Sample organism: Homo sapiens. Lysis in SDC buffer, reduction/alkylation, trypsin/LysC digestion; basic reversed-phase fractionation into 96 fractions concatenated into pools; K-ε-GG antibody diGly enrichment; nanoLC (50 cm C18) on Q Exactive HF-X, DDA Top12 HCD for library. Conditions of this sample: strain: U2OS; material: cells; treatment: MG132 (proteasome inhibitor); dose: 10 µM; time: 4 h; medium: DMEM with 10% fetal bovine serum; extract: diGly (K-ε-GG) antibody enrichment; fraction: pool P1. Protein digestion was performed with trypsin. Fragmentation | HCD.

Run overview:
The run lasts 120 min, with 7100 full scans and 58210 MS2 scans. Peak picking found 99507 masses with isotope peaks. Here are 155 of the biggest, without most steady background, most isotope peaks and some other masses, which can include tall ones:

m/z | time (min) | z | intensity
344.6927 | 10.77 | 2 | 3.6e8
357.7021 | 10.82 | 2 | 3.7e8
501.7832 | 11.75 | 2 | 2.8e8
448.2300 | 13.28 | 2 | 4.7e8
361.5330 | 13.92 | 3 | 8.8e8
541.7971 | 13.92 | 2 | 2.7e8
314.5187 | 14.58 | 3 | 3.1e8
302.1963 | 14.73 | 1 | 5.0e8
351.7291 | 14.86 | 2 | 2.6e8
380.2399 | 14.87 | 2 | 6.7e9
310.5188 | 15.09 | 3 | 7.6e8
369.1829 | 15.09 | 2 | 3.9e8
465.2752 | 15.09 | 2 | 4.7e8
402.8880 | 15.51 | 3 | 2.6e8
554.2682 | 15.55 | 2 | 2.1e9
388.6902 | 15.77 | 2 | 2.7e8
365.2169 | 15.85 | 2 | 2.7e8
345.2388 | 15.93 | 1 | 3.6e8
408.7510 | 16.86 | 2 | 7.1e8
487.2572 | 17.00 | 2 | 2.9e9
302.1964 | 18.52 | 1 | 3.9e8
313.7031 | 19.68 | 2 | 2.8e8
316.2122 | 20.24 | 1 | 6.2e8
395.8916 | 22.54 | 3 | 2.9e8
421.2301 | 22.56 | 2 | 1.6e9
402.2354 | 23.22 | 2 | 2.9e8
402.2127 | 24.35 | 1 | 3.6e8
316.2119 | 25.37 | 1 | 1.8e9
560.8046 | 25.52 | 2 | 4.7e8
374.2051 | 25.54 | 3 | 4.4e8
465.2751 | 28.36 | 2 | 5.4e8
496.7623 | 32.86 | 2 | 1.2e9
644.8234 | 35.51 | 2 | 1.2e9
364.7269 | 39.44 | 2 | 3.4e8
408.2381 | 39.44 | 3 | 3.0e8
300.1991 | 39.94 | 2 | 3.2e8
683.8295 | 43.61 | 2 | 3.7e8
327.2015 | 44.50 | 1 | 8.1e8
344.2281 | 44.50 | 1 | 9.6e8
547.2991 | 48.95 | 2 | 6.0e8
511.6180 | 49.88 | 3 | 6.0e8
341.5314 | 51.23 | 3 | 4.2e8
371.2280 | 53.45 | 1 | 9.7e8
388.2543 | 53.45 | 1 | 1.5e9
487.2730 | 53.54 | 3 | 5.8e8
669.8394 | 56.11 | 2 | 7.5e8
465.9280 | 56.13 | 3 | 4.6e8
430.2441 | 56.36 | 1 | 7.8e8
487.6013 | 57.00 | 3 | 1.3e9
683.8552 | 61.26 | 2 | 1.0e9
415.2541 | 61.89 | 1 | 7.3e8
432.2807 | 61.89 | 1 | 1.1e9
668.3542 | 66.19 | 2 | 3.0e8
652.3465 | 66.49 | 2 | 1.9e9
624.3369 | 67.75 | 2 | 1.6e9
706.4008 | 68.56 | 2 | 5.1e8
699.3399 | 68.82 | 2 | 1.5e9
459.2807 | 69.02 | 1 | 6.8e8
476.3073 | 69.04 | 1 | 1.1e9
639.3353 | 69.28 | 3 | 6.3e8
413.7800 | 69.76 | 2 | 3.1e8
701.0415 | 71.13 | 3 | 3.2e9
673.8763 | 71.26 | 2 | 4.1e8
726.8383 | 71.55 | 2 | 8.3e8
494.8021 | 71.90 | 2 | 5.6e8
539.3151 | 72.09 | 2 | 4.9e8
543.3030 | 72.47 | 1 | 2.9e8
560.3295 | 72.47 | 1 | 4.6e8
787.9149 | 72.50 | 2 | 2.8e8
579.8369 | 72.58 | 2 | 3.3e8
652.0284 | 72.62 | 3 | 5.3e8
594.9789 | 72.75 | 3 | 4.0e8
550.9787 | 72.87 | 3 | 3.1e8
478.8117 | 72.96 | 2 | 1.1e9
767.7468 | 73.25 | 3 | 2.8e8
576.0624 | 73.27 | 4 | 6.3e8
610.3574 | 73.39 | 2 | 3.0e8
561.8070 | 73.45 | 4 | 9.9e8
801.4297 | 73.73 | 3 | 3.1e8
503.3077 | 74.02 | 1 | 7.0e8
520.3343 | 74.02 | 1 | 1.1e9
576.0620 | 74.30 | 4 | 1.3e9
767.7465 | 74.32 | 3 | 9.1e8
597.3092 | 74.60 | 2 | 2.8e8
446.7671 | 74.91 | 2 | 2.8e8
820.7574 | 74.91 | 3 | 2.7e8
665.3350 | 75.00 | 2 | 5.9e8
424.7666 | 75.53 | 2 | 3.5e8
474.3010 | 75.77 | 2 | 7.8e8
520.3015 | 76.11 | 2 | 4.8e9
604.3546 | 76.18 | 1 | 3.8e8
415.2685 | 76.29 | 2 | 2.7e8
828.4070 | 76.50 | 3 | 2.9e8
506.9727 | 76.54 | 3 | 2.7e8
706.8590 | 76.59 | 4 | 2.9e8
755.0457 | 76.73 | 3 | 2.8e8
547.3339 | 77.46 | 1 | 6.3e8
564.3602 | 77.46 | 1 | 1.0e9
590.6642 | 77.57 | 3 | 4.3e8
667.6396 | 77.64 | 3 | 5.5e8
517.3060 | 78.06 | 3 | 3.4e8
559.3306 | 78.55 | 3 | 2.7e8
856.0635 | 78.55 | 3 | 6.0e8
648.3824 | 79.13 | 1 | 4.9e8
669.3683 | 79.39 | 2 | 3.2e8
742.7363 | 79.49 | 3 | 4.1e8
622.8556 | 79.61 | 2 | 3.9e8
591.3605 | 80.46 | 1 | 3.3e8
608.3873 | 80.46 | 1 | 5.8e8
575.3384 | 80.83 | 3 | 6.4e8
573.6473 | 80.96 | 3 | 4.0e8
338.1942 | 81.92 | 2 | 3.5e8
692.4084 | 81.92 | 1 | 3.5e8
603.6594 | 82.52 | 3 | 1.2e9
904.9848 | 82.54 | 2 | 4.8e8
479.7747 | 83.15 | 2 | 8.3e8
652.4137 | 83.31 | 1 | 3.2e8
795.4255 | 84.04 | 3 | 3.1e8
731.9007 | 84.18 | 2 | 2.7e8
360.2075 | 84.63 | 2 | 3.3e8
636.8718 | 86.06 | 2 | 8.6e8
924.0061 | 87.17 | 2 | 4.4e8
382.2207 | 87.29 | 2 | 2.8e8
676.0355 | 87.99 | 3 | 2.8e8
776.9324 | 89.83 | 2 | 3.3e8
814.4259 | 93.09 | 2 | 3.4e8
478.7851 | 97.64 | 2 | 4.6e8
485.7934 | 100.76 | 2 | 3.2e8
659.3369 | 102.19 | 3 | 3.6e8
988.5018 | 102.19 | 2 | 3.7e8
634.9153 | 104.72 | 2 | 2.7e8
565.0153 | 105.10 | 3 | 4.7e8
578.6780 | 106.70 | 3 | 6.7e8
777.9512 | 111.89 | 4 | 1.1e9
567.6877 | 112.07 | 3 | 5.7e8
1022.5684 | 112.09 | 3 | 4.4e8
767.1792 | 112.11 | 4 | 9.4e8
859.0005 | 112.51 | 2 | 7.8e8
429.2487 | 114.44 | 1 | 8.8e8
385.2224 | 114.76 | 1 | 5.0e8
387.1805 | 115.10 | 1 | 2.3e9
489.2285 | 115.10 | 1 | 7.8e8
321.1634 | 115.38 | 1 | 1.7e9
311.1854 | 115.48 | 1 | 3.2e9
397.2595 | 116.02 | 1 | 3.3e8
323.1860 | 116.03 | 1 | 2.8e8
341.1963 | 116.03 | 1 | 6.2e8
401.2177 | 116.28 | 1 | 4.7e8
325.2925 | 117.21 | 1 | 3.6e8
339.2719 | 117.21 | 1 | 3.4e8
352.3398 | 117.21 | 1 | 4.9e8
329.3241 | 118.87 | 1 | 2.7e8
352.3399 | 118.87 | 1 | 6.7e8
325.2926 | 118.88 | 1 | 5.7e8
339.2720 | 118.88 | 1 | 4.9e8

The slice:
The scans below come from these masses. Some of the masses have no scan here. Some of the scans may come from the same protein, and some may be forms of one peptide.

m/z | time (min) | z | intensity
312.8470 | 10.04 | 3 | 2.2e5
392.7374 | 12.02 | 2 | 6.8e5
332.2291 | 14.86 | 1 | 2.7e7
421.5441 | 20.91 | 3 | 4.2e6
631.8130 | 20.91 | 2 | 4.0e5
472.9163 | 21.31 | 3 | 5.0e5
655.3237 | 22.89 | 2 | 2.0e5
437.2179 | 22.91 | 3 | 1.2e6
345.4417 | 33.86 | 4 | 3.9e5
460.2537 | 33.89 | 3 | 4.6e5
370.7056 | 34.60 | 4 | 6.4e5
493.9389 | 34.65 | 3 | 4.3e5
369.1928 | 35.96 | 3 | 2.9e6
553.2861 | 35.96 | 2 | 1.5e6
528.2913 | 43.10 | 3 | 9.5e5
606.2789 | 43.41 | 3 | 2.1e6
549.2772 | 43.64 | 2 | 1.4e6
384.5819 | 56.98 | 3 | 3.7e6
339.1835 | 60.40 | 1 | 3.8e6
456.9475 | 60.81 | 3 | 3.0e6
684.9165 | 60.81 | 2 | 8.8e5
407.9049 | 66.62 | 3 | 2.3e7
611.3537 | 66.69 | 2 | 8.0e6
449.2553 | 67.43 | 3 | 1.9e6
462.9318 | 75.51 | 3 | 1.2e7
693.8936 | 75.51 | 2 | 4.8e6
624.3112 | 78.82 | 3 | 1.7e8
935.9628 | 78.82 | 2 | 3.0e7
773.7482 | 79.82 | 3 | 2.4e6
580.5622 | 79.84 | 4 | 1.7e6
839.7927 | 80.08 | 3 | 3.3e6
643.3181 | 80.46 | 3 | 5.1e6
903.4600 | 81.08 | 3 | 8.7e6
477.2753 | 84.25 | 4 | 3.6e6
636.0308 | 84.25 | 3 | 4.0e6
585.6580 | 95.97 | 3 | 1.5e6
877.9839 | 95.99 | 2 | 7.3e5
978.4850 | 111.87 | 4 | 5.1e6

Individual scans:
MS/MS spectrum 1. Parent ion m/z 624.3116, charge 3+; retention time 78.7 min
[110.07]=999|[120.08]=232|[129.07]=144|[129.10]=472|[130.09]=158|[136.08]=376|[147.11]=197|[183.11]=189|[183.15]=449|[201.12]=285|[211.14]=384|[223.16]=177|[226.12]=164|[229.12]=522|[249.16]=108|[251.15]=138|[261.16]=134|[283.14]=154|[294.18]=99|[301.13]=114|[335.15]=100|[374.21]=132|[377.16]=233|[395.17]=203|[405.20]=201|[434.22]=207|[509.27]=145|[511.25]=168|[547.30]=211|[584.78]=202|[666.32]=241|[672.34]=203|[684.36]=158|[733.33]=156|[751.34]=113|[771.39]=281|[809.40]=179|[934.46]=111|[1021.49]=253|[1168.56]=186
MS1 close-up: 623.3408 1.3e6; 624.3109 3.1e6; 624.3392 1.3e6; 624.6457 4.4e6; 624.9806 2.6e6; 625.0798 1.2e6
Suggested sequence: LDTPLYFSYSHLVC(+57.02)R (0.99)
Protein: Prolyl 3-hydroxylase 1 (P3H1, Q32P28)
Fragment ions: y2 (335.15) | y3 (434.22) | y4 (547.30) | y5 (684.36) | y6 (771.39) | y7 (934.46) | y8 (1021.49) | y8^2+ (511.25) | y9 (1168.56) | y9^2+ (584.78) | y10^2+ (666.32) | b2 (229.12) | a2 (201.12) | PL-CO internal (183.15) | PL internal (211.14) | HL-CO internal (223.16) | HL internal (251.15) | PLY internal (374.21) | immonium H (110.07) | immonium F (120.08) | immonium Y (136.08)

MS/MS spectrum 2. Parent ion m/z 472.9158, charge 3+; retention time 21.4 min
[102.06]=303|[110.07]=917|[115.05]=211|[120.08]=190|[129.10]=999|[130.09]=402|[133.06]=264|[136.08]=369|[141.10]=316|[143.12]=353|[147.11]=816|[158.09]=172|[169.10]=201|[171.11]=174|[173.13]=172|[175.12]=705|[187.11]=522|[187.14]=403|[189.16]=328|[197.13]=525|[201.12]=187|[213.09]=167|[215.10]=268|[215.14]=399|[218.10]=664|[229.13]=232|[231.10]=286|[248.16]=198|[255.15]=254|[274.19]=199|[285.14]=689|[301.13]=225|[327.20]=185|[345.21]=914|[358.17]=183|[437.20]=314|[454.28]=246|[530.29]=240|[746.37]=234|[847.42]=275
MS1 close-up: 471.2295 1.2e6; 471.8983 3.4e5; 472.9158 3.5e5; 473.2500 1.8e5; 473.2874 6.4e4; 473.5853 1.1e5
Suggested sequence: VDK(+114.04)ITSENAPTK (0.99)
Protein: Pleckstrin homology domain-containing family A member 5 (PLEKHA5, Q9HAU0)
Fragment ions: y1 (147.11) | y2 (248.16) | y3 (345.21) | y5 (530.29) | y7 (746.37) | y8 (847.42) | b2 (215.10) | y1-H2O (129.10) | y1-NH3 (130.09) | y3-H2O (327.20) | a2 (187.11) | immonium E (102.06)

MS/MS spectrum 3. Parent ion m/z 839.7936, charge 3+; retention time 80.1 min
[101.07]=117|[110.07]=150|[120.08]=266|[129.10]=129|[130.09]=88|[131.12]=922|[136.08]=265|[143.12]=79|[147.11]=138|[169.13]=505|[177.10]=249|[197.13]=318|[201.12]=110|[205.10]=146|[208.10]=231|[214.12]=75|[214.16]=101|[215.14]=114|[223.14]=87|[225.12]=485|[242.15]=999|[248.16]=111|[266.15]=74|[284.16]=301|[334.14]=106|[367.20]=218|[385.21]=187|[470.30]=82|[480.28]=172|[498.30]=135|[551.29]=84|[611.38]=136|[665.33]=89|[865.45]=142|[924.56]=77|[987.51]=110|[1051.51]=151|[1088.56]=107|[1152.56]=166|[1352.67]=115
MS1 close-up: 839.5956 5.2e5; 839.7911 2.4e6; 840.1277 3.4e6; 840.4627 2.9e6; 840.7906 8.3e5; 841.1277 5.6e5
Suggested sequence: LQPVSTILAK(+114.04)SLTGESLNGM(+15.99)VTK (0.90)
Protein: Probable helicase with zinc finger domain (HELZ, P42694)
Fragment ions: y1 (147.11) | y2 (248.16) | y5 (551.29) | y6 (665.33) | y8 (865.45) | y10 (1051.51) | y11 (1152.56) | y13 (1352.67) | b2 (242.15) | y1-H2O (129.10) | y1-NH3 (130.09) | y10-CH4SO (987.51) | y11-CH4SO (1088.56) | b2-NH3 (225.12) | a2 (214.16) | PVS-H2O internal (266.15) | PVS internal (284.16) | PVST internal (385.21) | PVSTI internal (498.30) | PVSTIL internal (611.38) | immonium Q (101.07)

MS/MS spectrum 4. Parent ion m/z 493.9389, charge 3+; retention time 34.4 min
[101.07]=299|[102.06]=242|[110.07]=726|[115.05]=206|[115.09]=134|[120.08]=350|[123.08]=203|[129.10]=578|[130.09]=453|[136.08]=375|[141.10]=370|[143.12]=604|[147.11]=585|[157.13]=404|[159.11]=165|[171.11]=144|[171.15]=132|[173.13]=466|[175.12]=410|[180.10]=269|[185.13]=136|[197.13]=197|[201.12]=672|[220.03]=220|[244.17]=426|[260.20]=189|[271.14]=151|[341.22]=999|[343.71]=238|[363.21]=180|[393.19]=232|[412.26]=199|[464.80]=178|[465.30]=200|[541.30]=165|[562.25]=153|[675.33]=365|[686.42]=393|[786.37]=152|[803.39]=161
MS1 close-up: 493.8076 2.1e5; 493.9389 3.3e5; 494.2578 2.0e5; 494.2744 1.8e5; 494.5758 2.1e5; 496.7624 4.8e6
Suggested sequence: LM(+15.99)HK(+114.04)LSVEAPPK (0.90)
Protein: IST1 homolog (IST1, P53990)
Fragment ions: y1 (147.11) | y2 (244.17) | y3 (341.22) | y3^2+ (171.11) | y4 (412.26) | y5 (541.30) | y1-H2O (129.10) | y1-NH3 (130.09) | b2-CH4SO (197.13) | immonium E (102.06) | immonium H (110.07)

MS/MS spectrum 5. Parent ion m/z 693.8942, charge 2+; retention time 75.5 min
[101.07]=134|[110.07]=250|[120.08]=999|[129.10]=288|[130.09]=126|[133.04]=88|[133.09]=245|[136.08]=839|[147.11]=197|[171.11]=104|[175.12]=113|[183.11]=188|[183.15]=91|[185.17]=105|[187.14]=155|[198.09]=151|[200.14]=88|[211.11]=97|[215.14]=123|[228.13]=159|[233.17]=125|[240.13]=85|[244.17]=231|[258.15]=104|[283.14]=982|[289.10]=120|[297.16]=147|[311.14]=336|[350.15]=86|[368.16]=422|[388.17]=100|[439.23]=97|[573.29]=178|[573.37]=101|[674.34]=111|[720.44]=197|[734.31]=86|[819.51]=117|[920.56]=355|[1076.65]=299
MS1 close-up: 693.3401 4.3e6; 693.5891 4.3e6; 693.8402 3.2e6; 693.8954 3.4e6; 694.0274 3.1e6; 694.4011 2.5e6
Suggested sequence: FYGVTVFK(+114.04)ALK (0.99)
Protein: Prolyl 3-hydroxylase 1 (P3H1, Q32P28)
Fragment ions: y1 (147.11) | y4 (573.37) | y5 (720.44) | y6 (819.51) | y7 (920.56) | y9 (1076.65) | b2 (311.14) | b3 (368.16) | y1-H2O (129.10) | y1-NH3 (130.09) | b3-H2O (350.15) | a2 (283.14) | GVT-H2O internal (240.13) | GVT internal (258.15) | immonium F (120.08) | immonium Y (136.08)

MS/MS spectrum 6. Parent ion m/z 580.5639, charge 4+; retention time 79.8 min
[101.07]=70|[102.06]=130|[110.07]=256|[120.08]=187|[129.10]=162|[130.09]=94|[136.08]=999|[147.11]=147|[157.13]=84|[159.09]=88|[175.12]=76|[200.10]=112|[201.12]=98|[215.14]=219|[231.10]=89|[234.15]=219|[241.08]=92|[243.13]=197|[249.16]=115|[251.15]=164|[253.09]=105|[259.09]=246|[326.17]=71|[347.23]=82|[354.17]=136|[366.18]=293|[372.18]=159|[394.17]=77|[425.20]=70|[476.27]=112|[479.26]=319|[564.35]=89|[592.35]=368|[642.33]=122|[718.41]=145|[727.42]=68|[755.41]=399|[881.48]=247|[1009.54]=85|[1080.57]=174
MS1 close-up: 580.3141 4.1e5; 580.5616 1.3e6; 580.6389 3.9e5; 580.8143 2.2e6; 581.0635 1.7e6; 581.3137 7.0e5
Suggested sequence: LHDLLYIEEIAQYK(+114.04)EISK (0.99)
Protein: Probable helicase with zinc finger domain (HELZ, P42694)
Fragment ions: y1 (147.11) | y2 (234.15) | y3 (347.23) | y4 (476.27) | y5 (718.41) | y6 (881.48) | y7 (1009.54) | y8 (1080.57) | b2 (251.15) | b3 (366.18) | b4 (479.26) | b5 (592.35) | b6 (755.41) | y1-H2O (129.10) | y1-NH3 (130.09) | a5 (564.35) | a6 (727.42) | AQ internal (200.10) | IS internal (201.12) | IE-CO internal (215.14) | EE-CO internal (231.10) | EE-H2O internal (241.08) | IE internal (243.13) | HD internal (253.09) | EE internal (259.09) | IEE-H2O internal (354.17) | IEE internal (372.18) | immonium Q (101.07) | immonium E (102.06) | immonium H (110.07) | immonium Y (136.08)

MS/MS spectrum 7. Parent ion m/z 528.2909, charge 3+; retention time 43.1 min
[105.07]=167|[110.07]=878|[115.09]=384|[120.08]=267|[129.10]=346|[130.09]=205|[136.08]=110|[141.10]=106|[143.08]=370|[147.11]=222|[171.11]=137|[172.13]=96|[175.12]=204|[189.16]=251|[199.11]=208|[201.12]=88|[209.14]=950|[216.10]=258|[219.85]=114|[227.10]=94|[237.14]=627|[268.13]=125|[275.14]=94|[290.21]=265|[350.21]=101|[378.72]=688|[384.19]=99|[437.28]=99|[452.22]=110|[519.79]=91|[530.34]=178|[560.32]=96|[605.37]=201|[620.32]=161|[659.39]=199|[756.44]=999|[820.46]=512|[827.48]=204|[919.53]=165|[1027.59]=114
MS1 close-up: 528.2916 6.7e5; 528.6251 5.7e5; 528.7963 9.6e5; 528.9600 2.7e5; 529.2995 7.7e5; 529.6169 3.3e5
Suggested sequence: AASQPTSLAPEK(+114.04)LR (0.99)
Protein: Membrane-bound acylglycerophosphatidylinositol O-acyltransferase MBOAT7 (MBOAT7, Q96N66)
Fragment ions: y1 (175.12) | y3 (530.34) | y4 (659.39) | y5 (756.44) | y5^2+ (378.72) | y6 (827.48) | y8 (1027.59) | b2 (143.08) | a2 (115.09) | ASQP internal (384.19)

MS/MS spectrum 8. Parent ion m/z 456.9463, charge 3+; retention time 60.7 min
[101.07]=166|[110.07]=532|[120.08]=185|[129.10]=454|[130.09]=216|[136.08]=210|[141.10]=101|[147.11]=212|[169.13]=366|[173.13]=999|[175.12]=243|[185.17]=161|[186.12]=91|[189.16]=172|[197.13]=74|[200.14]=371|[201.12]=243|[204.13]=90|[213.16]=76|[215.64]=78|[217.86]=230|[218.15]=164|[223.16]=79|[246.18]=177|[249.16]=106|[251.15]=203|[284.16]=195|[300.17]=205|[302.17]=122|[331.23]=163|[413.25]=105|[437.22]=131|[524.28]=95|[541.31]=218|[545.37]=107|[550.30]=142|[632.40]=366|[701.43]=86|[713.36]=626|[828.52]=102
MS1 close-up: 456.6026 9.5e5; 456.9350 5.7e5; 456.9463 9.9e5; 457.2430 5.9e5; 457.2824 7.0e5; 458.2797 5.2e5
Suggested sequence: GK(+114.04)LQPVSTILAK (0.99)
Protein: Probable helicase with zinc finger domain (HELZ, P42694)
Fragment ions: y1 (147.11) | y2 (218.15) | y3 (331.23) | y5 (545.37) | y6 (632.40) | y8 (828.52) | b2 (300.17) | b3 (413.25) | b4 (541.31) | y1-H2O (129.10) | y1-NH3 (130.09) | y2-H2O (200.14) | y2-NH3 (201.12) | b4-NH3 (524.28) | PVS internal (284.16) | STI internal (302.17) | immonium Q (101.07)

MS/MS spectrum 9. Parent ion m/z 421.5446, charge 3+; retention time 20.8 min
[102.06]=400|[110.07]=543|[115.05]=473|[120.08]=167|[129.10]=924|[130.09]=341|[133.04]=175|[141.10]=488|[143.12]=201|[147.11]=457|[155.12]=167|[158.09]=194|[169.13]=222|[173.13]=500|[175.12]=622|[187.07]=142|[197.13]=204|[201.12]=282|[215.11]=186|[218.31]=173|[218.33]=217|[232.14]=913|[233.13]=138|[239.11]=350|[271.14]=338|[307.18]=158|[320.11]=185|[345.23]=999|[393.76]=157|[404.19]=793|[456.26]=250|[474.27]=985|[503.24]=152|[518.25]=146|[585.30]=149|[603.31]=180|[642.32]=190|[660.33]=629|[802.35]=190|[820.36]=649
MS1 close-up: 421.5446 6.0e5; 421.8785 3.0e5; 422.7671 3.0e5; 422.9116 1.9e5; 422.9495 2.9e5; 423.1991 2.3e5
Suggested sequence: NLSKC(+57.02)GEELGR (0.99)
Protein: 26S proteasome non-ATPase regulatory subunit 8 (PSMD8, P48556)
Fragment ions: y1 (175.12) | y2 (232.14) | y3 (345.23) | y4 (474.27) | y5 (603.31) | y6 (660.33) | y7 (820.36) | y9^2+ (518.25) | y1-NH3 (158.09) | y2-NH3 (215.11) | y4-H2O (456.26) | y5-H2O (585.30) | y6-H2O (642.32) | y7-H2O (802.35) | LS-CO internal (173.13) | GE internal (187.07) | LS internal (201.12) | immonium E (102.06) | immonium C(cam) (133.04)

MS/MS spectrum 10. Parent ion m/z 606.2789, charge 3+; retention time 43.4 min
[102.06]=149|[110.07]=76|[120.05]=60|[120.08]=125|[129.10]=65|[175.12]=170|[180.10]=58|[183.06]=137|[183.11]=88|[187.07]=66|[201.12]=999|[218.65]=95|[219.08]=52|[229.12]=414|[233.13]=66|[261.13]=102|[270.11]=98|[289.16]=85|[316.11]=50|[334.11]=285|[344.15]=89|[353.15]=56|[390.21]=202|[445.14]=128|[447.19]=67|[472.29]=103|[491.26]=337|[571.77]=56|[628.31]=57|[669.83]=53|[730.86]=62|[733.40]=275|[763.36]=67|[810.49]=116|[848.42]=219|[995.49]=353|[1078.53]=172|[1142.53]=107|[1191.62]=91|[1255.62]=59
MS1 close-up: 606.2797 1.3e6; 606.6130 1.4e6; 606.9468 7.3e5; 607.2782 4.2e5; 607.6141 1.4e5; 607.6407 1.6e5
Suggested sequence: VEDAM(+15.99)LM(+15.99)FDK(+114.04)TTNR (0.99)
Protein: RNA-binding protein Musashi homolog 2 (MSI2, Q96DH6)
Fragment ions: y1 (175.12) | y2 (289.16) | y3 (390.21) | y4 (491.26) | y5 (733.40) | y6 (848.42) | y7 (995.49) | y8 (1142.53) | y8^2+ (571.77) | y9 (1255.62) | y9^2+ (628.31) | b2 (229.12) | b3 (344.15) | y8-CH4SO (1078.53) | y9-CH4SO (1191.62) | a2 (201.12) | DA internal (187.07) | AM(+15.99) internal (219.08) | M(+15.99)L-CO internal (233.13) | M(+15.99)L internal (261.13) | EDA internal (316.11) | DAM(+15.99) internal (334.11) | DAM(+15.99)L internal (447.19) | immonium E (102.06) | immonium F (120.08)

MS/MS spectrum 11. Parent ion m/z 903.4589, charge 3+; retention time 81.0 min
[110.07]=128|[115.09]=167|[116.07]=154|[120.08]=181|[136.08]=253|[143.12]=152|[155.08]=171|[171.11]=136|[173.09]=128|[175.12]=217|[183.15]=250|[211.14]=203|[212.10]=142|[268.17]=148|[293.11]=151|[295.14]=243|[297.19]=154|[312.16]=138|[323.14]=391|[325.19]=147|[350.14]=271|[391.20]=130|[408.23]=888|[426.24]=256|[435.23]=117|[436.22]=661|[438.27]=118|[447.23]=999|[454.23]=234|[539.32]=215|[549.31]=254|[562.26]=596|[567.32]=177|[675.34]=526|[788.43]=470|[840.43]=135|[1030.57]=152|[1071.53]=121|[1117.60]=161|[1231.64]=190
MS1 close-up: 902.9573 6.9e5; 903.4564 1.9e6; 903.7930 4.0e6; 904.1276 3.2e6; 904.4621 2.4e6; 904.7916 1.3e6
Suggested sequence: EGGPLLYEGISLTM(+15.99)NSK(+114.04)LLN(+0.98)GSQR (0.65)
Protein: Prolyl 3-hydroxylase 1 (P3H1, Q32P28), if the peptide is right
Fragment ions: y1 (175.12) | y4 (447.23) | y5 (562.26) | y6 (675.34) | y7 (788.43) | y8 (1030.57) | y9 (1117.60) | y10 (1231.64) | y14^2+ (840.43) | y18^2+ (1071.53) | b5 (454.23) | b6 (567.32) | b4-H2O (323.14) | b5-H2O (436.22) | b6-H2O (549.31) | a5 (426.24) | a6 (539.32) | GI-CO internal (143.12) | GP internal (155.08) | GI internal (171.11) | PL-CO internal (183.15) | PL internal (211.14) | GGP internal (212.10) | GPL internal (268.17) | YE internal (293.11) | GGPL internal (325.19) | YEG internal (350.14) | immonium Y (136.08)

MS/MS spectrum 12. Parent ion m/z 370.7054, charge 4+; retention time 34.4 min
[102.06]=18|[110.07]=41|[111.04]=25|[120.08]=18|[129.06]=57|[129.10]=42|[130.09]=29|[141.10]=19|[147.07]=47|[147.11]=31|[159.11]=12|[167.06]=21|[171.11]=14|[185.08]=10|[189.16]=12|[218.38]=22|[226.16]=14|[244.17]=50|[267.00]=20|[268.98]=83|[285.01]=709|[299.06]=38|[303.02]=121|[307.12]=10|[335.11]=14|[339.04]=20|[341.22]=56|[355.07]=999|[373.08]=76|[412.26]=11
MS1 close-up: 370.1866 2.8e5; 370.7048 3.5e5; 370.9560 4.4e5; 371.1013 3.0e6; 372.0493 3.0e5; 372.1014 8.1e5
Same neutral mass as scan 4, in a different charge state and at about the same time. The peaks in common include that scan's y1, y2, y3, y3^2+ and y4.
Suggested sequence: LM(+15.99)HK(+114.04)LSVEAPPK (0.90)
Protein: IST1 homolog (IST1, P53990)
Fragment ions: y1 (147.11) | y2 (244.17) | y3 (341.22) | y3^2+ (171.11) | y4 (412.26) | y1-H2O (129.10) | y1-NH3 (130.09) | y2-H2O (226.16) | immonium E (102.06) | immonium H (110.07)

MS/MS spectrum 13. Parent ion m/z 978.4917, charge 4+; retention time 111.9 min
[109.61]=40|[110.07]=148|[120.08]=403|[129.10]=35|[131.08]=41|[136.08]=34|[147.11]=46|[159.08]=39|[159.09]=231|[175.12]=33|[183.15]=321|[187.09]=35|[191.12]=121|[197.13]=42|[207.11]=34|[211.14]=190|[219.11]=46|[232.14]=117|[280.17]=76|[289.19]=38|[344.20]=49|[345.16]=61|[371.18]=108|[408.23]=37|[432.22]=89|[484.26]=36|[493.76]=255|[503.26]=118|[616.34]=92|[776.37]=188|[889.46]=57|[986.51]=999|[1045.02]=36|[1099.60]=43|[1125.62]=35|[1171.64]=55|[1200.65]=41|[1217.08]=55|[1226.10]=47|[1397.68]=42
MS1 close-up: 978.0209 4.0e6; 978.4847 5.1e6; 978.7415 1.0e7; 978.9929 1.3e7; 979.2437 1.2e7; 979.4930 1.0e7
Suggested sequence: SAWTM(+15.99)LLSAYWHGLHPGYYLSFLTIPLC(+57.02)LAAEGR (0.90)
Protein: Membrane-bound acylglycerophosphatidylinositol O-acyltransferase MBOAT7 (MBOAT7, Q96N66)
Fragment ions: y1 (175.12) | y2 (232.14) | y4 (432.22) | y5 (503.26) | y6 (616.34) | y7 (776.37) | y8 (889.46) | y9 (986.51) | y9^2+ (493.76) | y10 (1099.60) | y11 (1200.65) | b2 (159.08) | b3 (345.16) | b21^2+ (1226.10) | b21-H2O^2+ (1217.08) | b24-H2O^2+ (1397.68) | a2 (131.08) | IP-CO internal (183.15) | IP internal (211.14) | PLC(+57.02) internal (371.18) | IPLC(+57.02) internal (484.26) | immonium H (110.07) | immonium F (120.08) | immonium Y (136.08) | immonium W (159.09)

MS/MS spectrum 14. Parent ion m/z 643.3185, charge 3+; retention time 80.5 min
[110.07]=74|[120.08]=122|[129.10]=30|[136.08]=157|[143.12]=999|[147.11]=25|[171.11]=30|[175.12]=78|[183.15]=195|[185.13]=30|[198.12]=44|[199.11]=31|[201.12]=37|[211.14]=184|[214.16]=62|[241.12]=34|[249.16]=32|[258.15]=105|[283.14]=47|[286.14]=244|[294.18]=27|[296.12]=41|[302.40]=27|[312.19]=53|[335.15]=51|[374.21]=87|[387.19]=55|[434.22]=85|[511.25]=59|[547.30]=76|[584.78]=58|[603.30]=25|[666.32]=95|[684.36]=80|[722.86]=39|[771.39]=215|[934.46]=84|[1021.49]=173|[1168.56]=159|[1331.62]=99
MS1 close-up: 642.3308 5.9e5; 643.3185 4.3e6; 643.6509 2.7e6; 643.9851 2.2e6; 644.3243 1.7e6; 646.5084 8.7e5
Against scan 1, the neutral mass is about 57.02 Da heavier. Recurring here: scan 1's y5, y6, y7, y8, y8^2+, y9, y9^2+ and y10^2+. Moved by the same mass: scan 1's b2 to 286.14.
Suggested sequence: (+57.02)-LDTPLYFSYSHLVC(+57.02)R (0.85)
Protein: Prolyl 3-hydroxylase 1 (P3H1, Q32P28)
Fragment ions: y1 (175.12) | y2 (335.15) | y3 (434.22) | y4 (547.30) | y5 (684.36) | y6 (771.39) | y7 (934.46) | y8 (1021.49) | y8^2+ (511.25) | y9 (1168.56) | y9^2+ (584.78) | y10 (1331.62) | y10^2+ (666.32) | y11^2+ (722.86) | b1 (171.11) | b2 (286.14) | b3 (387.19) | a1 (143.12) | a2 (258.15) | PL-CO internal (183.15) | TP internal (199.11) | PL internal (211.14) | TPL-H2O internal (294.18) | TPL internal (312.19) | PLY internal (374.21) | immonium H (110.07) | immonium F (120.08) | immonium Y (136.08)

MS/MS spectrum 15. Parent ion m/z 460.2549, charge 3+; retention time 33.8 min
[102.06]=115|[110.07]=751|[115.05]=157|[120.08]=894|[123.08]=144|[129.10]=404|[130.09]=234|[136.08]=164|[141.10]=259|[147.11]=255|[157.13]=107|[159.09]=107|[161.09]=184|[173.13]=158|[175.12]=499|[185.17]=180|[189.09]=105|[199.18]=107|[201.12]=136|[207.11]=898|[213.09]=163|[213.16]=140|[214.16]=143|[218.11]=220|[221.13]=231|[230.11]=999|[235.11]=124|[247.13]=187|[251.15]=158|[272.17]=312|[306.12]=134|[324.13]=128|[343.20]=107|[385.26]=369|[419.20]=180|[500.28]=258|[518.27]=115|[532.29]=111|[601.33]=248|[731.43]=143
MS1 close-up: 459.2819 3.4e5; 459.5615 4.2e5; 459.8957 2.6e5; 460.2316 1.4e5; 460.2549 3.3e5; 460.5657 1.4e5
Suggested sequence: EGHLVK(+114.04)TDIPR (0.95)
Protein: Microtubule-associated serine/threonine-protein kinase 1 (MAST1, Q9Y2H9)
Fragment ions: y1 (175.12) | y2 (272.17) | y3 (385.26) | y4 (500.28) | y5 (601.33) | b3 (324.13) | b3-H2O (306.12) | b4-H2O (419.20) | b5-H2O (518.27) | a1 (102.06) | immonium H (110.07)

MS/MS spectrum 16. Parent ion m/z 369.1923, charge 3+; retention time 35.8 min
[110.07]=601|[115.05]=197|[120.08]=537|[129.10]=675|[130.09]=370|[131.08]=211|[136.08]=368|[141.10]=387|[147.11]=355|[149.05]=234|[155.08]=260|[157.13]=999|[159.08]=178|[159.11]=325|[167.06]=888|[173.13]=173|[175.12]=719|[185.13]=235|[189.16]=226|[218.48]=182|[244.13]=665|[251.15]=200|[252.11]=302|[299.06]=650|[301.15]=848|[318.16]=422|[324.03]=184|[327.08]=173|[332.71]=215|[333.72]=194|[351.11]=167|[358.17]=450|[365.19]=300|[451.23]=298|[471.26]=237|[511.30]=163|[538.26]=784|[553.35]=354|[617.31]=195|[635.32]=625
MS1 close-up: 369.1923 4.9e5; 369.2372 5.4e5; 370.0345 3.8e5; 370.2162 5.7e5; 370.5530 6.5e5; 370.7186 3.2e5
Suggested sequence: K(+114.04)DIPSFER (0.99)
Protein: 26S proteasome non-ATPase regulatory subunit 8 (PSMD8, P48556)
Fragment ions: y1 (175.12) | y3 (451.23) | y4 (538.26) | y5 (635.32) | y5^2+ (318.16) | b2 (358.17) | b3 (471.26) | y5-H2O (617.31) | immonium F (120.08)

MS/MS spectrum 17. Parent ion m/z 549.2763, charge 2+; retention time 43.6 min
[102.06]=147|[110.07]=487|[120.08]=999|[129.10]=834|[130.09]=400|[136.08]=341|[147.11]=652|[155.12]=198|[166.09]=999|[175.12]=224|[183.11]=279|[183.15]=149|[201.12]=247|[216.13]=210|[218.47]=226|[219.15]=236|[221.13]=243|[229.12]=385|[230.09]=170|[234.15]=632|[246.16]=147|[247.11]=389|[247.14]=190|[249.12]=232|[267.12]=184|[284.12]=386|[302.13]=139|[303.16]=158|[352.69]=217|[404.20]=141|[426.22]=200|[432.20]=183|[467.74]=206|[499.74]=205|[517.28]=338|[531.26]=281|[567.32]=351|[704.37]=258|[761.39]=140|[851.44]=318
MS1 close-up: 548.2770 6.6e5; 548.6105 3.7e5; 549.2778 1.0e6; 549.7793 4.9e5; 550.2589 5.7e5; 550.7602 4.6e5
Suggested sequence: VM(+15.99)FHSFVSK (0.99)
Protein: Suppressor of SWI4 1 homolog (PPAN, Q9NQ55)
Fragment ions: y1 (147.11) | y2 (234.15) | y5 (567.32) | y6 (704.37) | y6^2+ (352.69) | y7 (851.44) | y7^2+ (426.22) | y8^2+ (499.74) | b2 (247.11) | y1-H2O (129.10) | y1-NH3 (130.09) | y2-H2O (216.13) | y8-CH4SO^2+ (467.74) | b2-CH4SO (183.11) | p-CH4SO^2+ (517.28) | FV-CO internal (219.15) | FV internal (247.14) | immonium H (110.07) | immonium F (120.08)

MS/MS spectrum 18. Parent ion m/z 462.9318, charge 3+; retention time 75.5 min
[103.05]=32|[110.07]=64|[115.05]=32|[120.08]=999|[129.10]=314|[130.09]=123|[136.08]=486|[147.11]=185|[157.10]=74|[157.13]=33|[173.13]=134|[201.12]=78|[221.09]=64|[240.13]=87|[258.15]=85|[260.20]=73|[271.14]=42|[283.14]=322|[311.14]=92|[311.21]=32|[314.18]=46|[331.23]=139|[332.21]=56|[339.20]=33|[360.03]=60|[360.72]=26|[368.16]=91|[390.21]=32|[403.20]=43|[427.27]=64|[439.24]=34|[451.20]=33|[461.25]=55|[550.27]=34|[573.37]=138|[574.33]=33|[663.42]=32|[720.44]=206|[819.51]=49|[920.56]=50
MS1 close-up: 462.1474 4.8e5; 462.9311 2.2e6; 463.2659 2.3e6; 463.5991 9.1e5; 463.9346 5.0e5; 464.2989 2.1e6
The same neutral mass as scan 5, in a different charge state and at about the same time. Shared peaks include scan 5's b2, b3, y1, y4, y5, y6 and y7.
Suggested sequence: FYGVTVFK(+114.04)ALK (0.99)
Protein: Prolyl 3-hydroxylase 1 (P3H1, Q32P28)
Fragment ions: y1 (147.11) | y2 (260.20) | y3 (331.23) | y4 (573.37) | y5 (720.44) | y5^2+ (360.72) | y6 (819.51) | y7 (920.56) | b2 (311.14) | b3 (368.16) | y1-H2O (129.10) | y1-NH3 (130.09) | b5-H2O (550.27) | a2 (283.14) | GV internal (157.10) | VT-CO internal (173.13) | VT internal (201.12) | YG internal (221.09) | GVT-H2O internal (240.13) | GVT internal (258.15) | K(+114.04)A internal (314.18) | FK(+114.04) internal (390.21) | K(+114.04)AL internal (427.27) | FK(+114.04)A internal (461.25) | FK(+114.04)AL internal (574.33) | immonium F (120.08) | immonium Y (136.08)

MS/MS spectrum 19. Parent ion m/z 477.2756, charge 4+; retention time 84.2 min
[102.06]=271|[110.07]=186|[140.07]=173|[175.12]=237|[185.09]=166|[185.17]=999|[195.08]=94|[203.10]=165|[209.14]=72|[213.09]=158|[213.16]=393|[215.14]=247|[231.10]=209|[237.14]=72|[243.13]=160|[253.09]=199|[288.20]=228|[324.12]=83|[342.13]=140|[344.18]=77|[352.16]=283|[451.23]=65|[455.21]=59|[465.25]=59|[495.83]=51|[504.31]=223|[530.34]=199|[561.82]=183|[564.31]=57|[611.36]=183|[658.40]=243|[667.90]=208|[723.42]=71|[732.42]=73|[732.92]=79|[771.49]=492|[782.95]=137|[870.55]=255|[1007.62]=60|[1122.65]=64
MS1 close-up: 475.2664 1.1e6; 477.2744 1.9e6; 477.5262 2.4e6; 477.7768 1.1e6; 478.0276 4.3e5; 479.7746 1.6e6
Suggested sequence: VLETELVDHVLQK(+114.04)LR (0.99)
Protein: eIF-2-alpha kinase GCN2 (EIF2AK4, Q9P2K8)
Fragment ions: y1 (175.12) | y2 (288.20) | y3 (530.34) | y4 (658.40) | y5 (771.49) | y6 (870.55) | y7 (1007.62) | y7^2+ (504.31) | y8 (1122.65) | y8^2+ (561.82) | y9^2+ (611.36) | y10^2+ (667.90) | y11^2+ (732.42) | y12^2+ (782.95) | b2 (213.16) | y11-H2O^2+ (723.42) | a2 (185.17) | ET-CO internal (203.10) | HV-CO internal (209.14) | ET-H2O internal (213.09) | LE-CO internal (215.14) | ET internal (231.10) | HV internal (237.14) | LE internal (243.13) | DH internal (253.09) | LET internal (344.18) | VDH internal (352.16) | VDHV internal (451.23) | LVDH internal (465.25) | immonium E (102.06) | immonium H (110.07) | y11^2+ 13C (732.92)

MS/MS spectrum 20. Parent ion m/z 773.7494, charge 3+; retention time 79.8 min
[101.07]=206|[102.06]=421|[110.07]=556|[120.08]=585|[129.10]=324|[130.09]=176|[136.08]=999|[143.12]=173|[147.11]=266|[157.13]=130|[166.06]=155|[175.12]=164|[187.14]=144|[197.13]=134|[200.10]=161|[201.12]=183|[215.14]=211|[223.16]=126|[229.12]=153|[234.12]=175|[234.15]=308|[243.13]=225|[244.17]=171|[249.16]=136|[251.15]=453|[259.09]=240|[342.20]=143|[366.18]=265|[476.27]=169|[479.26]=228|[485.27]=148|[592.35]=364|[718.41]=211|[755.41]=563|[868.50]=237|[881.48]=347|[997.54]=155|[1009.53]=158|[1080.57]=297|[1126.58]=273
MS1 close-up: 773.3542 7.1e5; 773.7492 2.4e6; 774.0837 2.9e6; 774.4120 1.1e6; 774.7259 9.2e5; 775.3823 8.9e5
Same neutral mass as scan 6, at another charge and at about the same time. Shared peaks include scan 6's b6, y1, y2, y4, y5, y6, y7 and y8.
Suggested sequence: LHDLLYIEEIAQYK(+114.04)EISK (0.99)
Protein: Probable helicase with zinc finger domain (HELZ, P42694)
Fragment ions: y1 (147.11) | y2 (234.15) | y4 (476.27) | y5 (718.41) | y6 (881.48) | y7 (1009.53) | y8 (1080.57) | b2 (251.15) | b3 (366.18) | b4 (479.26) | b5 (592.35) | b6 (755.41) | b7 (868.50) | b8 (997.54) | b9 (1126.58) | y1-H2O (129.10) | y1-NH3 (130.09) | a2 (223.16) | AQ internal (200.10) | IS internal (201.12) | IE-CO internal (215.14) | DL internal (229.12) | IE internal (243.13) | EE internal (259.09) | DLL internal (342.20) | K(+114.04)EI internal (485.27) | immonium Q (101.07) | immonium E (102.06) | immonium H (110.07) | immonium Y (136.08)

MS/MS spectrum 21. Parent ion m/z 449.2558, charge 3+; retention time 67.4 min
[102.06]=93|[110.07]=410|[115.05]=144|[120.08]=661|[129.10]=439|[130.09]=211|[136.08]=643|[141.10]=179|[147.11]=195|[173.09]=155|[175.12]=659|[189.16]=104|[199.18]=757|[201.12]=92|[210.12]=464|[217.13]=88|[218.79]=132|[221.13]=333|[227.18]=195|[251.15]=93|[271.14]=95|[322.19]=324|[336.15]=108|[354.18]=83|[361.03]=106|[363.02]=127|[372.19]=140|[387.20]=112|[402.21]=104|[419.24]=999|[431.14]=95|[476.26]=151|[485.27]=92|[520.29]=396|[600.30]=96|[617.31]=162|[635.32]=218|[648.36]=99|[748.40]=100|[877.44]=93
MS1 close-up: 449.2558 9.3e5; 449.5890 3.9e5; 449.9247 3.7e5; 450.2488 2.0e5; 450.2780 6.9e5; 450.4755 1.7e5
Suggested sequence: LLK(+114.04)ELDTPFR (0.99)
Protein: Protein PHTF1 (PHTF1, Q9UMS5)
Fragment ions: y1 (175.12) | y2 (322.19) | y3 (419.24) | y3^2+ (210.12) | y4 (520.29) | y5 (635.32) | y6 (748.40) | y7 (877.44) | b2 (227.18) | y3-NH3 (402.21) | y5-H2O (617.31) | a2 (199.18) | K(+114.04)E-H2O internal (354.18) | K(+114.04)E internal (372.19) | LK(+114.04)E internal (485.27) | K(+114.04)ELD internal (600.30) | immonium E (102.06) | immonium F (120.08)

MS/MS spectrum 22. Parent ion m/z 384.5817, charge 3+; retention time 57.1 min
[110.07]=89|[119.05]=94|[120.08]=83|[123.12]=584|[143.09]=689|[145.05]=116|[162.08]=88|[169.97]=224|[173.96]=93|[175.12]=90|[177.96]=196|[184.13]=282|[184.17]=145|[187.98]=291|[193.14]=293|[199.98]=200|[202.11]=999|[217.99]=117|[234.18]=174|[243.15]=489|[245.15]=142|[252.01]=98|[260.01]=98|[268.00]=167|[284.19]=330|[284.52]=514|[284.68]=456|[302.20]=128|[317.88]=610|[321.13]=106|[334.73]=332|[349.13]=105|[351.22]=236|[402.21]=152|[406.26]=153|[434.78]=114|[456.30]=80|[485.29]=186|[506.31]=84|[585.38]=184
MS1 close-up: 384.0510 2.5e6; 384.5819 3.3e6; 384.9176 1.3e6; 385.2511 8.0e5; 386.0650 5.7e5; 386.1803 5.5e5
Suggested sequence: no reliable match

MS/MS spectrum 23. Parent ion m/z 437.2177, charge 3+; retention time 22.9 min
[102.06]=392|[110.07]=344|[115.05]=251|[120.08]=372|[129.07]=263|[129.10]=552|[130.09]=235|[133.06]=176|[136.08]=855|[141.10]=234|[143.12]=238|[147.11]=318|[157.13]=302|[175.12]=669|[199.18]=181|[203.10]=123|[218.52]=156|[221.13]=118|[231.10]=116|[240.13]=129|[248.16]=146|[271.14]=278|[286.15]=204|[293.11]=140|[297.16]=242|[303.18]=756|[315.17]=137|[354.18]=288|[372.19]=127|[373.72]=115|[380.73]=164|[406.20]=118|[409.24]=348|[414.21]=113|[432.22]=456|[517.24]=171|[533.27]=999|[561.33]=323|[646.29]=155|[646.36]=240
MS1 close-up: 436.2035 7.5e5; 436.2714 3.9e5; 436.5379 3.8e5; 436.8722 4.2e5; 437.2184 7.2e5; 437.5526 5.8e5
Suggested sequence: EK(+114.04)YEITEQR (0.99)
Protein: Large ribosomal subunit protein eL6 (RPL6, Q02878)
Fragment ions: y1 (175.12) | y2 (303.18) | y3 (432.22) | y4 (533.27) | b2 (372.19) | y2-NH3 (286.15) | y3-H2O (414.21) | y5-NH3^2+ (315.17) | b2-H2O (354.18) | b3-H2O (517.24) | b4-H2O (646.29) | a1 (102.06) | TE-CO internal (203.10) | TE internal (231.10) | YE internal (293.11) | immonium Y (136.08)

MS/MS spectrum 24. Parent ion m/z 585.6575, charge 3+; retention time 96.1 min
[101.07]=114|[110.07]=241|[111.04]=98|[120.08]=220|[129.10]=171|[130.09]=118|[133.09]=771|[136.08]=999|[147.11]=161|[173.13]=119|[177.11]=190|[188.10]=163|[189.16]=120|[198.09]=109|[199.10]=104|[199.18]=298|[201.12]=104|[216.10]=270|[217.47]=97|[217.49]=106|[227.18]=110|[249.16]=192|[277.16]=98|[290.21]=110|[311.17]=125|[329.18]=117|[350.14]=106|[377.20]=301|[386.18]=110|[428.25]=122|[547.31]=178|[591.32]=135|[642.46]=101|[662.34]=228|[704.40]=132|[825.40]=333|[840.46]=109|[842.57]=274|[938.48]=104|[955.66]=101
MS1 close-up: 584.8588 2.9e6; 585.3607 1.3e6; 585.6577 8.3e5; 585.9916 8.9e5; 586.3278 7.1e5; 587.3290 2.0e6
Suggested sequence: LSQVYIILYDAVTEK (0.99)
Protein: eIF-2-alpha kinase GCN2 (EIF2AK4, Q9P2K8)
Fragment ions: y1 (147.11) | y3 (377.20) | y5 (547.31) | y6 (662.34) | y7 (825.40) | y8 (938.48) | b2 (201.12) | b3 (329.18) | b4 (428.25) | b5 (591.32) | b6 (704.40) | y1-H2O (129.10) | y1-NH3 (130.09) | b3-H2O (311.17) | a2 (173.13) | SQ-CO internal (188.10) | SQ-H2O internal (198.09) | II-CO internal (199.18) | SQ internal (216.10) | II internal (227.18) | YI-CO internal (249.16) | YI internal (277.16) | YDA internal (350.14) | immonium Q (101.07) | immonium Y (136.08)

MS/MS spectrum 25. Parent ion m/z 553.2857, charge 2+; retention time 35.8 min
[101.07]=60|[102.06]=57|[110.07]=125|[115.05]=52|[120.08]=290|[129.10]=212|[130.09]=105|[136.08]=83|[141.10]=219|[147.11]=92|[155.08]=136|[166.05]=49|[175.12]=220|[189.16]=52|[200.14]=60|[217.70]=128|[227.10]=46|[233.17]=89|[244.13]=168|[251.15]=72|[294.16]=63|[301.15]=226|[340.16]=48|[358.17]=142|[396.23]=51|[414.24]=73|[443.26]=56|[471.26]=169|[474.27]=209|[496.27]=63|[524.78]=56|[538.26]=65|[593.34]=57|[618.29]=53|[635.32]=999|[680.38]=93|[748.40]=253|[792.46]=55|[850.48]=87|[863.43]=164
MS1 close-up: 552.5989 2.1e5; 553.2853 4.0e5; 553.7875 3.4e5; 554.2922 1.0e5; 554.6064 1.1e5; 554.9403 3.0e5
The same neutral mass as scan 16, in a different charge state and at about the same time. Recurring here: scan 16's b2, b3, y1, y4 and y5.
Suggested sequence: K(+114.04)DIPSFER (0.99)
Protein: 26S proteasome non-ATPase regulatory subunit 8 (PSMD8, P48556)
Fragment ions: y1 (175.12) | y4 (538.26) | y5 (635.32) | y6 (748.40) | y7 (863.43) | b2 (358.17) | b3 (471.26) | y5-NH3 (618.29) | b2-H2O (340.16) | a3 (443.26) | immonium E (102.06) | immonium F (120.08)

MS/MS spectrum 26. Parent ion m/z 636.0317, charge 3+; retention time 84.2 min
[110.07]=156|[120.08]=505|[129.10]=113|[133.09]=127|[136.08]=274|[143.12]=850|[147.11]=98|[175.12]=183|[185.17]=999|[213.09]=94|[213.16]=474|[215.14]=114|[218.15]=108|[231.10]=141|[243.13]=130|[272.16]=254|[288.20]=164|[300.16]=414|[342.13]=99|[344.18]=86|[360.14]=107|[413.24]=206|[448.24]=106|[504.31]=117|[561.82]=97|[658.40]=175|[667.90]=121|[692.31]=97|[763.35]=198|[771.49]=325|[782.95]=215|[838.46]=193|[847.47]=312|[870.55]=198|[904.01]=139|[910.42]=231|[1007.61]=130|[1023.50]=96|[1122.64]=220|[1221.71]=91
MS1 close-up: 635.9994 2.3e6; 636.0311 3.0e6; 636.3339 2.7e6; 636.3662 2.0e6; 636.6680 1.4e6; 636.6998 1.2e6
The same neutral mass as scan 19, at another charge and at about the same time. Recurring here: scan 19's y5, y6, y7, y7^2+, y8, y8^2+, y10^2+ and y12^2+.
Suggested sequence: VLETELVDHVLQK(+114.04)LR (0.99)
Protein: eIF-2-alpha kinase GCN2 (EIF2AK4, Q9P2K8)
Fragment ions: y1 (175.12) | y2 (288.20) | y4 (658.40) | y5 (771.49) | y6 (870.55) | y7 (1007.61) | y7^2+ (504.31) | y8 (1122.64) | y8^2+ (561.82) | y9 (1221.71) | y10^2+ (667.90) | y12^2+ (782.95) | y13^2+ (847.47) | y14^2+ (904.01) | b2 (213.16) | y13-H2O^2+ (838.46) | a2 (185.17) | ET-H2O internal (213.09) | LE-CO internal (215.14) | ET internal (231.10) | LE internal (243.13) | ETE-H2O internal (342.13) | LET internal (344.18) | ETE internal (360.14) | immonium H (110.07)

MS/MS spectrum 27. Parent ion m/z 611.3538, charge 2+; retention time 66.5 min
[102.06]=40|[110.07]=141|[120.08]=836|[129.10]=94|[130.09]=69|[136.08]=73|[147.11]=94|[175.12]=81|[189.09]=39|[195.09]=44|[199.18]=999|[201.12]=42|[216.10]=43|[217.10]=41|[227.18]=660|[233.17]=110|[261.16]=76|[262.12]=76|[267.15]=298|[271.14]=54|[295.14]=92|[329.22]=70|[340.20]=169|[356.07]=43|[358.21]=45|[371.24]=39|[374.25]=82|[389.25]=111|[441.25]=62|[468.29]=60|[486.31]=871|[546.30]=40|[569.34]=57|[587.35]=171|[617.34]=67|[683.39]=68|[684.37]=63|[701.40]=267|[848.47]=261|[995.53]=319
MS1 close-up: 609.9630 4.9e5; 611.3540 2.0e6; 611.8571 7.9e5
Suggested sequence: ILFFNTPK(+114.04)K (0.99)
Protein: 26S proteasome non-ATPase regulatory subunit 8 (PSMD8, P48556)
Fragment ions: y1 (147.11) | y2 (389.25) | y3 (486.31) | y4 (587.35) | y5 (701.40) | y6 (848.47) | y7 (995.53) | b2 (227.18) | b3 (374.25) | y1-H2O (129.10) | y1-NH3 (130.09) | y2-H2O (371.24) | y3-H2O (468.29) | y4-H2O (569.34) | y5-H2O (683.39) | y5-NH3 (684.37) | y8-NH3^2+ (546.30) | a2 (199.18) | NT internal (216.10) | LF-CO internal (233.17) | LF internal (261.16) | FN internal (262.12) | FF-CO internal (267.15) | FF internal (295.14) | PK(+114.04) internal (340.20) | TPK(+114.04) internal (441.25) | immonium F (120.08)

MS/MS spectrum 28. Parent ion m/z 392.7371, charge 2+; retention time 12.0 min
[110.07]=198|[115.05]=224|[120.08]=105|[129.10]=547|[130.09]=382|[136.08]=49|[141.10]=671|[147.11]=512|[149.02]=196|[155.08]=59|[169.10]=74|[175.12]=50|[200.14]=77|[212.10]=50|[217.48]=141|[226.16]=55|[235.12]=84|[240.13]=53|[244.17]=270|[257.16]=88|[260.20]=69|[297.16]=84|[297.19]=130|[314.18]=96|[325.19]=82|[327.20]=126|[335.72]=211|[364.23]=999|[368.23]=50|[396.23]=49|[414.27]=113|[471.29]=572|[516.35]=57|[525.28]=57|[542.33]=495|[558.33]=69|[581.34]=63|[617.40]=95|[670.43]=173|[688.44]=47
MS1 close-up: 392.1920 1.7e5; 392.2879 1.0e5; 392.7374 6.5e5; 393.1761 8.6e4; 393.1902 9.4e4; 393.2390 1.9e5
Suggested sequence: NKAPGLGK (0.70); or K(+114.04)AGPGLK (0.15)
The fragments do not clearly separate these candidates.
Fragment ions, taking the likeliest candidate: y1 (147.11) | y5 (471.29) | y6 (542.33) | y7 (670.43) | y7^2+ (335.72) | b3 (314.18) | b6 (581.34) | y1-H2O (129.10) | y1-NH3 (130.09) | y7-NH3^2+ (327.20) | b3-NH3 (297.16) | KAP internal (297.19) | PGLG internal (325.19)

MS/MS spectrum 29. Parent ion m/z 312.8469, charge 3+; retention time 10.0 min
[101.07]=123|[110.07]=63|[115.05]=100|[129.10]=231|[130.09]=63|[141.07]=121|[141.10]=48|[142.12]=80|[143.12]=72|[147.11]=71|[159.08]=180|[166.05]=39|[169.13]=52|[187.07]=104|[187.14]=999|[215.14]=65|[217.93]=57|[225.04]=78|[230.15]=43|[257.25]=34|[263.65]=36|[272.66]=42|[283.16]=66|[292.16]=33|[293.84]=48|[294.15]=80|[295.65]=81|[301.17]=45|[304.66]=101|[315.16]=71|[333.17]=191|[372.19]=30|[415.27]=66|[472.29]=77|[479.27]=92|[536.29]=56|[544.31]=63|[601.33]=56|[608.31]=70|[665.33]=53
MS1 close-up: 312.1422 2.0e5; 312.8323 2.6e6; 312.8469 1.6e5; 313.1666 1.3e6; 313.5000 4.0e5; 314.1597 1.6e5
Suggested sequence: KSLEGM(+15.99)KK (0.30)
Protein: Suppressor of SWI4 1 homolog (PPAN, Q9NQ55), if the peptide is right
Fragment ions: y1 (147.11) | y4 (479.27) | y5 (608.31) | y5^2+ (304.66) | y1-H2O (129.10) | y1-NH3 (130.09) | y4-CH4SO (415.27) | y5-CH4SO (544.31) | y5-CH4SO^2+ (272.66) | y5-H2O^2+ (295.65)

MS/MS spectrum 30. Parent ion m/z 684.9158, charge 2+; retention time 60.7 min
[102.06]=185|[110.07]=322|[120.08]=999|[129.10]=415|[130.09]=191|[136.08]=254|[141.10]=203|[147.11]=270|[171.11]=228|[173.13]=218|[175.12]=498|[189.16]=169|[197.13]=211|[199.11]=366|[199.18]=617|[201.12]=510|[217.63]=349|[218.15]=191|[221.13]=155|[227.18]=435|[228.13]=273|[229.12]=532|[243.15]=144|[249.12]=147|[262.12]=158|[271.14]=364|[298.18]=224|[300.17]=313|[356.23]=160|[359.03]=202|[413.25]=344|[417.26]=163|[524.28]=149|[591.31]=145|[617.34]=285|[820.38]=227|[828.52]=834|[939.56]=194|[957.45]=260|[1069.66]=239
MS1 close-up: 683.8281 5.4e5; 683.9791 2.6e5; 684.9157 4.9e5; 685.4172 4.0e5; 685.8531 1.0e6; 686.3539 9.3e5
Same neutral mass as scan 8, in a different charge state and at about the same time. The peaks in common include that scan's b2, b3, y1, y2 and y8.
Suggested sequence: GK(+114.04)LQPVSTILAK (0.90)
Protein: Probable helicase with zinc finger domain (HELZ, P42694)
Fragment ions: y1 (147.11) | y2 (218.15) | y8 (828.52) | y10 (1069.66) | b2 (300.17) | b3 (413.25) | y1-H2O (129.10) | y1-NH3 (130.09) | y2-NH3 (201.12) | y9-NH3 (939.56) | b4-NH3 (524.28)

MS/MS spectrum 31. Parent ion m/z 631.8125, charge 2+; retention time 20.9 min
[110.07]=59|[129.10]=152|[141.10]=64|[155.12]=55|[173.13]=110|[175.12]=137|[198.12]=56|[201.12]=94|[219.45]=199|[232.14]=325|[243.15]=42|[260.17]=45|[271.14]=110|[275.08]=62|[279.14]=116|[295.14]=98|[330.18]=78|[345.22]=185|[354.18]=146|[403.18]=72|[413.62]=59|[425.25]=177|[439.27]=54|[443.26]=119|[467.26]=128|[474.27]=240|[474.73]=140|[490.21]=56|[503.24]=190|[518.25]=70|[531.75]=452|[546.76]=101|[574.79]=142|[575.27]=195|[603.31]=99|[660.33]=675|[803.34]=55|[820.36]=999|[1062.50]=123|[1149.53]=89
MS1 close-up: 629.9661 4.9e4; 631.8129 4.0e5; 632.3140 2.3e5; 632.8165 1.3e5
The same neutral mass as scan 9, in a different charge state and at about the same time. A modification may sit on another residue here, which would move the fragments between the two sites. The peaks in common include that scan's y1, y2, y3, y4, y5, y6 and y7.
Suggested sequence: LSK(+114.04)C(+57.02)GEELGR (0.99)
Protein: 26S proteasome non-ATPase regulatory subunit 8 (PSMD8, P48556)
Fragment ions: y1 (175.12) | y2 (232.14) | y3 (345.22) | y4 (474.27) | y5 (603.31) | y6 (660.33) | y7 (820.36) | y8 (1062.50) | y8^2+ (531.75) | y9 (1149.53) | y9^2+ (575.27) | b2 (201.12) | b3 (443.26) | y7-NH3 (803.34) | b3-H2O (425.25) | a2 (173.13) | SK(+114.04) internal (330.18) | K(+114.04)C(+57.02) internal (403.18) | SK(+114.04)C(+57.02) internal (490.21)

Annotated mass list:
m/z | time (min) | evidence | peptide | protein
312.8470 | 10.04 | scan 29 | KSLEGM(+15.99)KK (only a guess) | PPAN, if the peptide is right
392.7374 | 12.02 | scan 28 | NKAPGLGK (uncertain) | -
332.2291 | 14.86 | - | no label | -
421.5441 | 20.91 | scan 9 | NLSKC(+57.02)GEELGR | PSMD8
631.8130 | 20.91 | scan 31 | LSK(+114.04)C(+57.02)GEELGR | PSMD8
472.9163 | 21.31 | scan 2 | VDK(+114.04)ITSENAPTK | PLEKHA5
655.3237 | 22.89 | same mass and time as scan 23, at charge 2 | EK(+114.04)YEITEQR | RPL6
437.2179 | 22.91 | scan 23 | EK(+114.04)YEITEQR | RPL6
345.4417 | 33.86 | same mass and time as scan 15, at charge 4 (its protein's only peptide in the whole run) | EGHLVK(+114.04)TDIPR | MAST1 (rests on one peptide)
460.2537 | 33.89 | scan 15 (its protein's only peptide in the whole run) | EGHLVK(+114.04)TDIPR | MAST1 (rests on one peptide)
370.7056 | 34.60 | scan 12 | LM(+15.99)HK(+114.04)LSVEAPPK | IST1
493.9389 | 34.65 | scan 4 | LM(+15.99)HK(+114.04)LSVEAPPK | IST1
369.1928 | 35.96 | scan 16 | K(+114.04)DIPSFER | PSMD8
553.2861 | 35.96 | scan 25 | K(+114.04)DIPSFER | PSMD8
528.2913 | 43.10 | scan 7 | AASQPTSLAPEK(+114.04)LR | MBOAT7
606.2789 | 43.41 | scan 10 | VEDAM(+15.99)LM(+15.99)FDK(+114.04)TTNR | MSI2
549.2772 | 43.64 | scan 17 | VM(+15.99)FHSFVSK | PPAN
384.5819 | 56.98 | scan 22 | no label | -
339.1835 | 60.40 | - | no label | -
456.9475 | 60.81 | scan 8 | GK(+114.04)LQPVSTILAK | HELZ
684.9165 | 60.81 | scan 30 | GK(+114.04)LQPVSTILAK | HELZ
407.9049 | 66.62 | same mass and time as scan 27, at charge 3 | ILFFNTPK(+114.04)K | PSMD8
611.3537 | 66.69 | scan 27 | ILFFNTPK(+114.04)K | PSMD8
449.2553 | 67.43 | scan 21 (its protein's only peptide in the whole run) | LLK(+114.04)ELDTPFR | PHTF1 (rests on one peptide)
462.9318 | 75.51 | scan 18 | FYGVTVFK(+114.04)ALK | P3H1
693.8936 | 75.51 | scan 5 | FYGVTVFK(+114.04)ALK | P3H1
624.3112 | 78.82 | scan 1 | LDTPLYFSYSHLVC(+57.02)R | P3H1
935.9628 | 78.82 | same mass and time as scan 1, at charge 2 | LDTPLYFSYSHLVC(+57.02)R | P3H1
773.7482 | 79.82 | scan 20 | LHDLLYIEEIAQYK(+114.04)EISK | HELZ
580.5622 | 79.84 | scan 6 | LHDLLYIEEIAQYK(+114.04)EISK | HELZ
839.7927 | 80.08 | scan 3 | LQPVSTILAK(+114.04)SLTGESLNGM(+15.99)VTK | HELZ
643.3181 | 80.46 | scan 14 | (+57.02)-LDTPLYFSYSHLVC(+57.02)R | P3H1
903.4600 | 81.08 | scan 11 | EGGPLLYEGISLTM(+15.99)NSK(+114.04)LLN(+0.98)GSQR (uncertain) | P3H1, if the peptide is right
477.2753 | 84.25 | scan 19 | VLETELVDHVLQK(+114.04)LR | EIF2AK4
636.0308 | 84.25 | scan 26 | VLETELVDHVLQK(+114.04)LR | EIF2AK4
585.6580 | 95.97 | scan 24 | LSQVYIILYDAVTEK | EIF2AK4
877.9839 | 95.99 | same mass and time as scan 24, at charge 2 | LSQVYIILYDAVTEK | EIF2AK4
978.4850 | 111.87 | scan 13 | SAWTM(+15.99)LLSAYWHGLHPGYYLSFLTIPLC(+57.02)LAAEGR | MBOAT7

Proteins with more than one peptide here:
- Scans 1, 5, 14 and 18: 2 peptides of Prolyl 3-hydroxylase 1 (P3H1, Q32P28). These scans cover residues 513-523 and 555-569 of its 736 residues. Scan 11 may belong here too.
- Scans 3, 6, 8, 20 and 30: 3 peptides of Probable helicase with zinc finger domain (HELZ, P42694). These scans cover residues 106-130 and 460-477 of its 1942 residues.
- Scans 7 and 13: 2 peptides of Membrane-bound acylglycerophosphatidylinositol O-acyltransferase MBOAT7 (MBOAT7, Q96N66). These scans cover residues 345-378 and 457-470 of its 472 residues.
- Scans 9, 16, 25, 27 and 31: 4 peptides of 26S proteasome non-ATPase regulatory subunit 8 (PSMD8, P48556). These scans cover residues 108-118, 159-166 and 290-298 of its 350 residues.
- Scans 19, 24 and 26: 2 peptides of eIF-2-alpha kinase GCN2 (EIF2AK4, Q9P2K8). These scans cover residues 1220-1234 and 1477-1491 of its 1649 residues.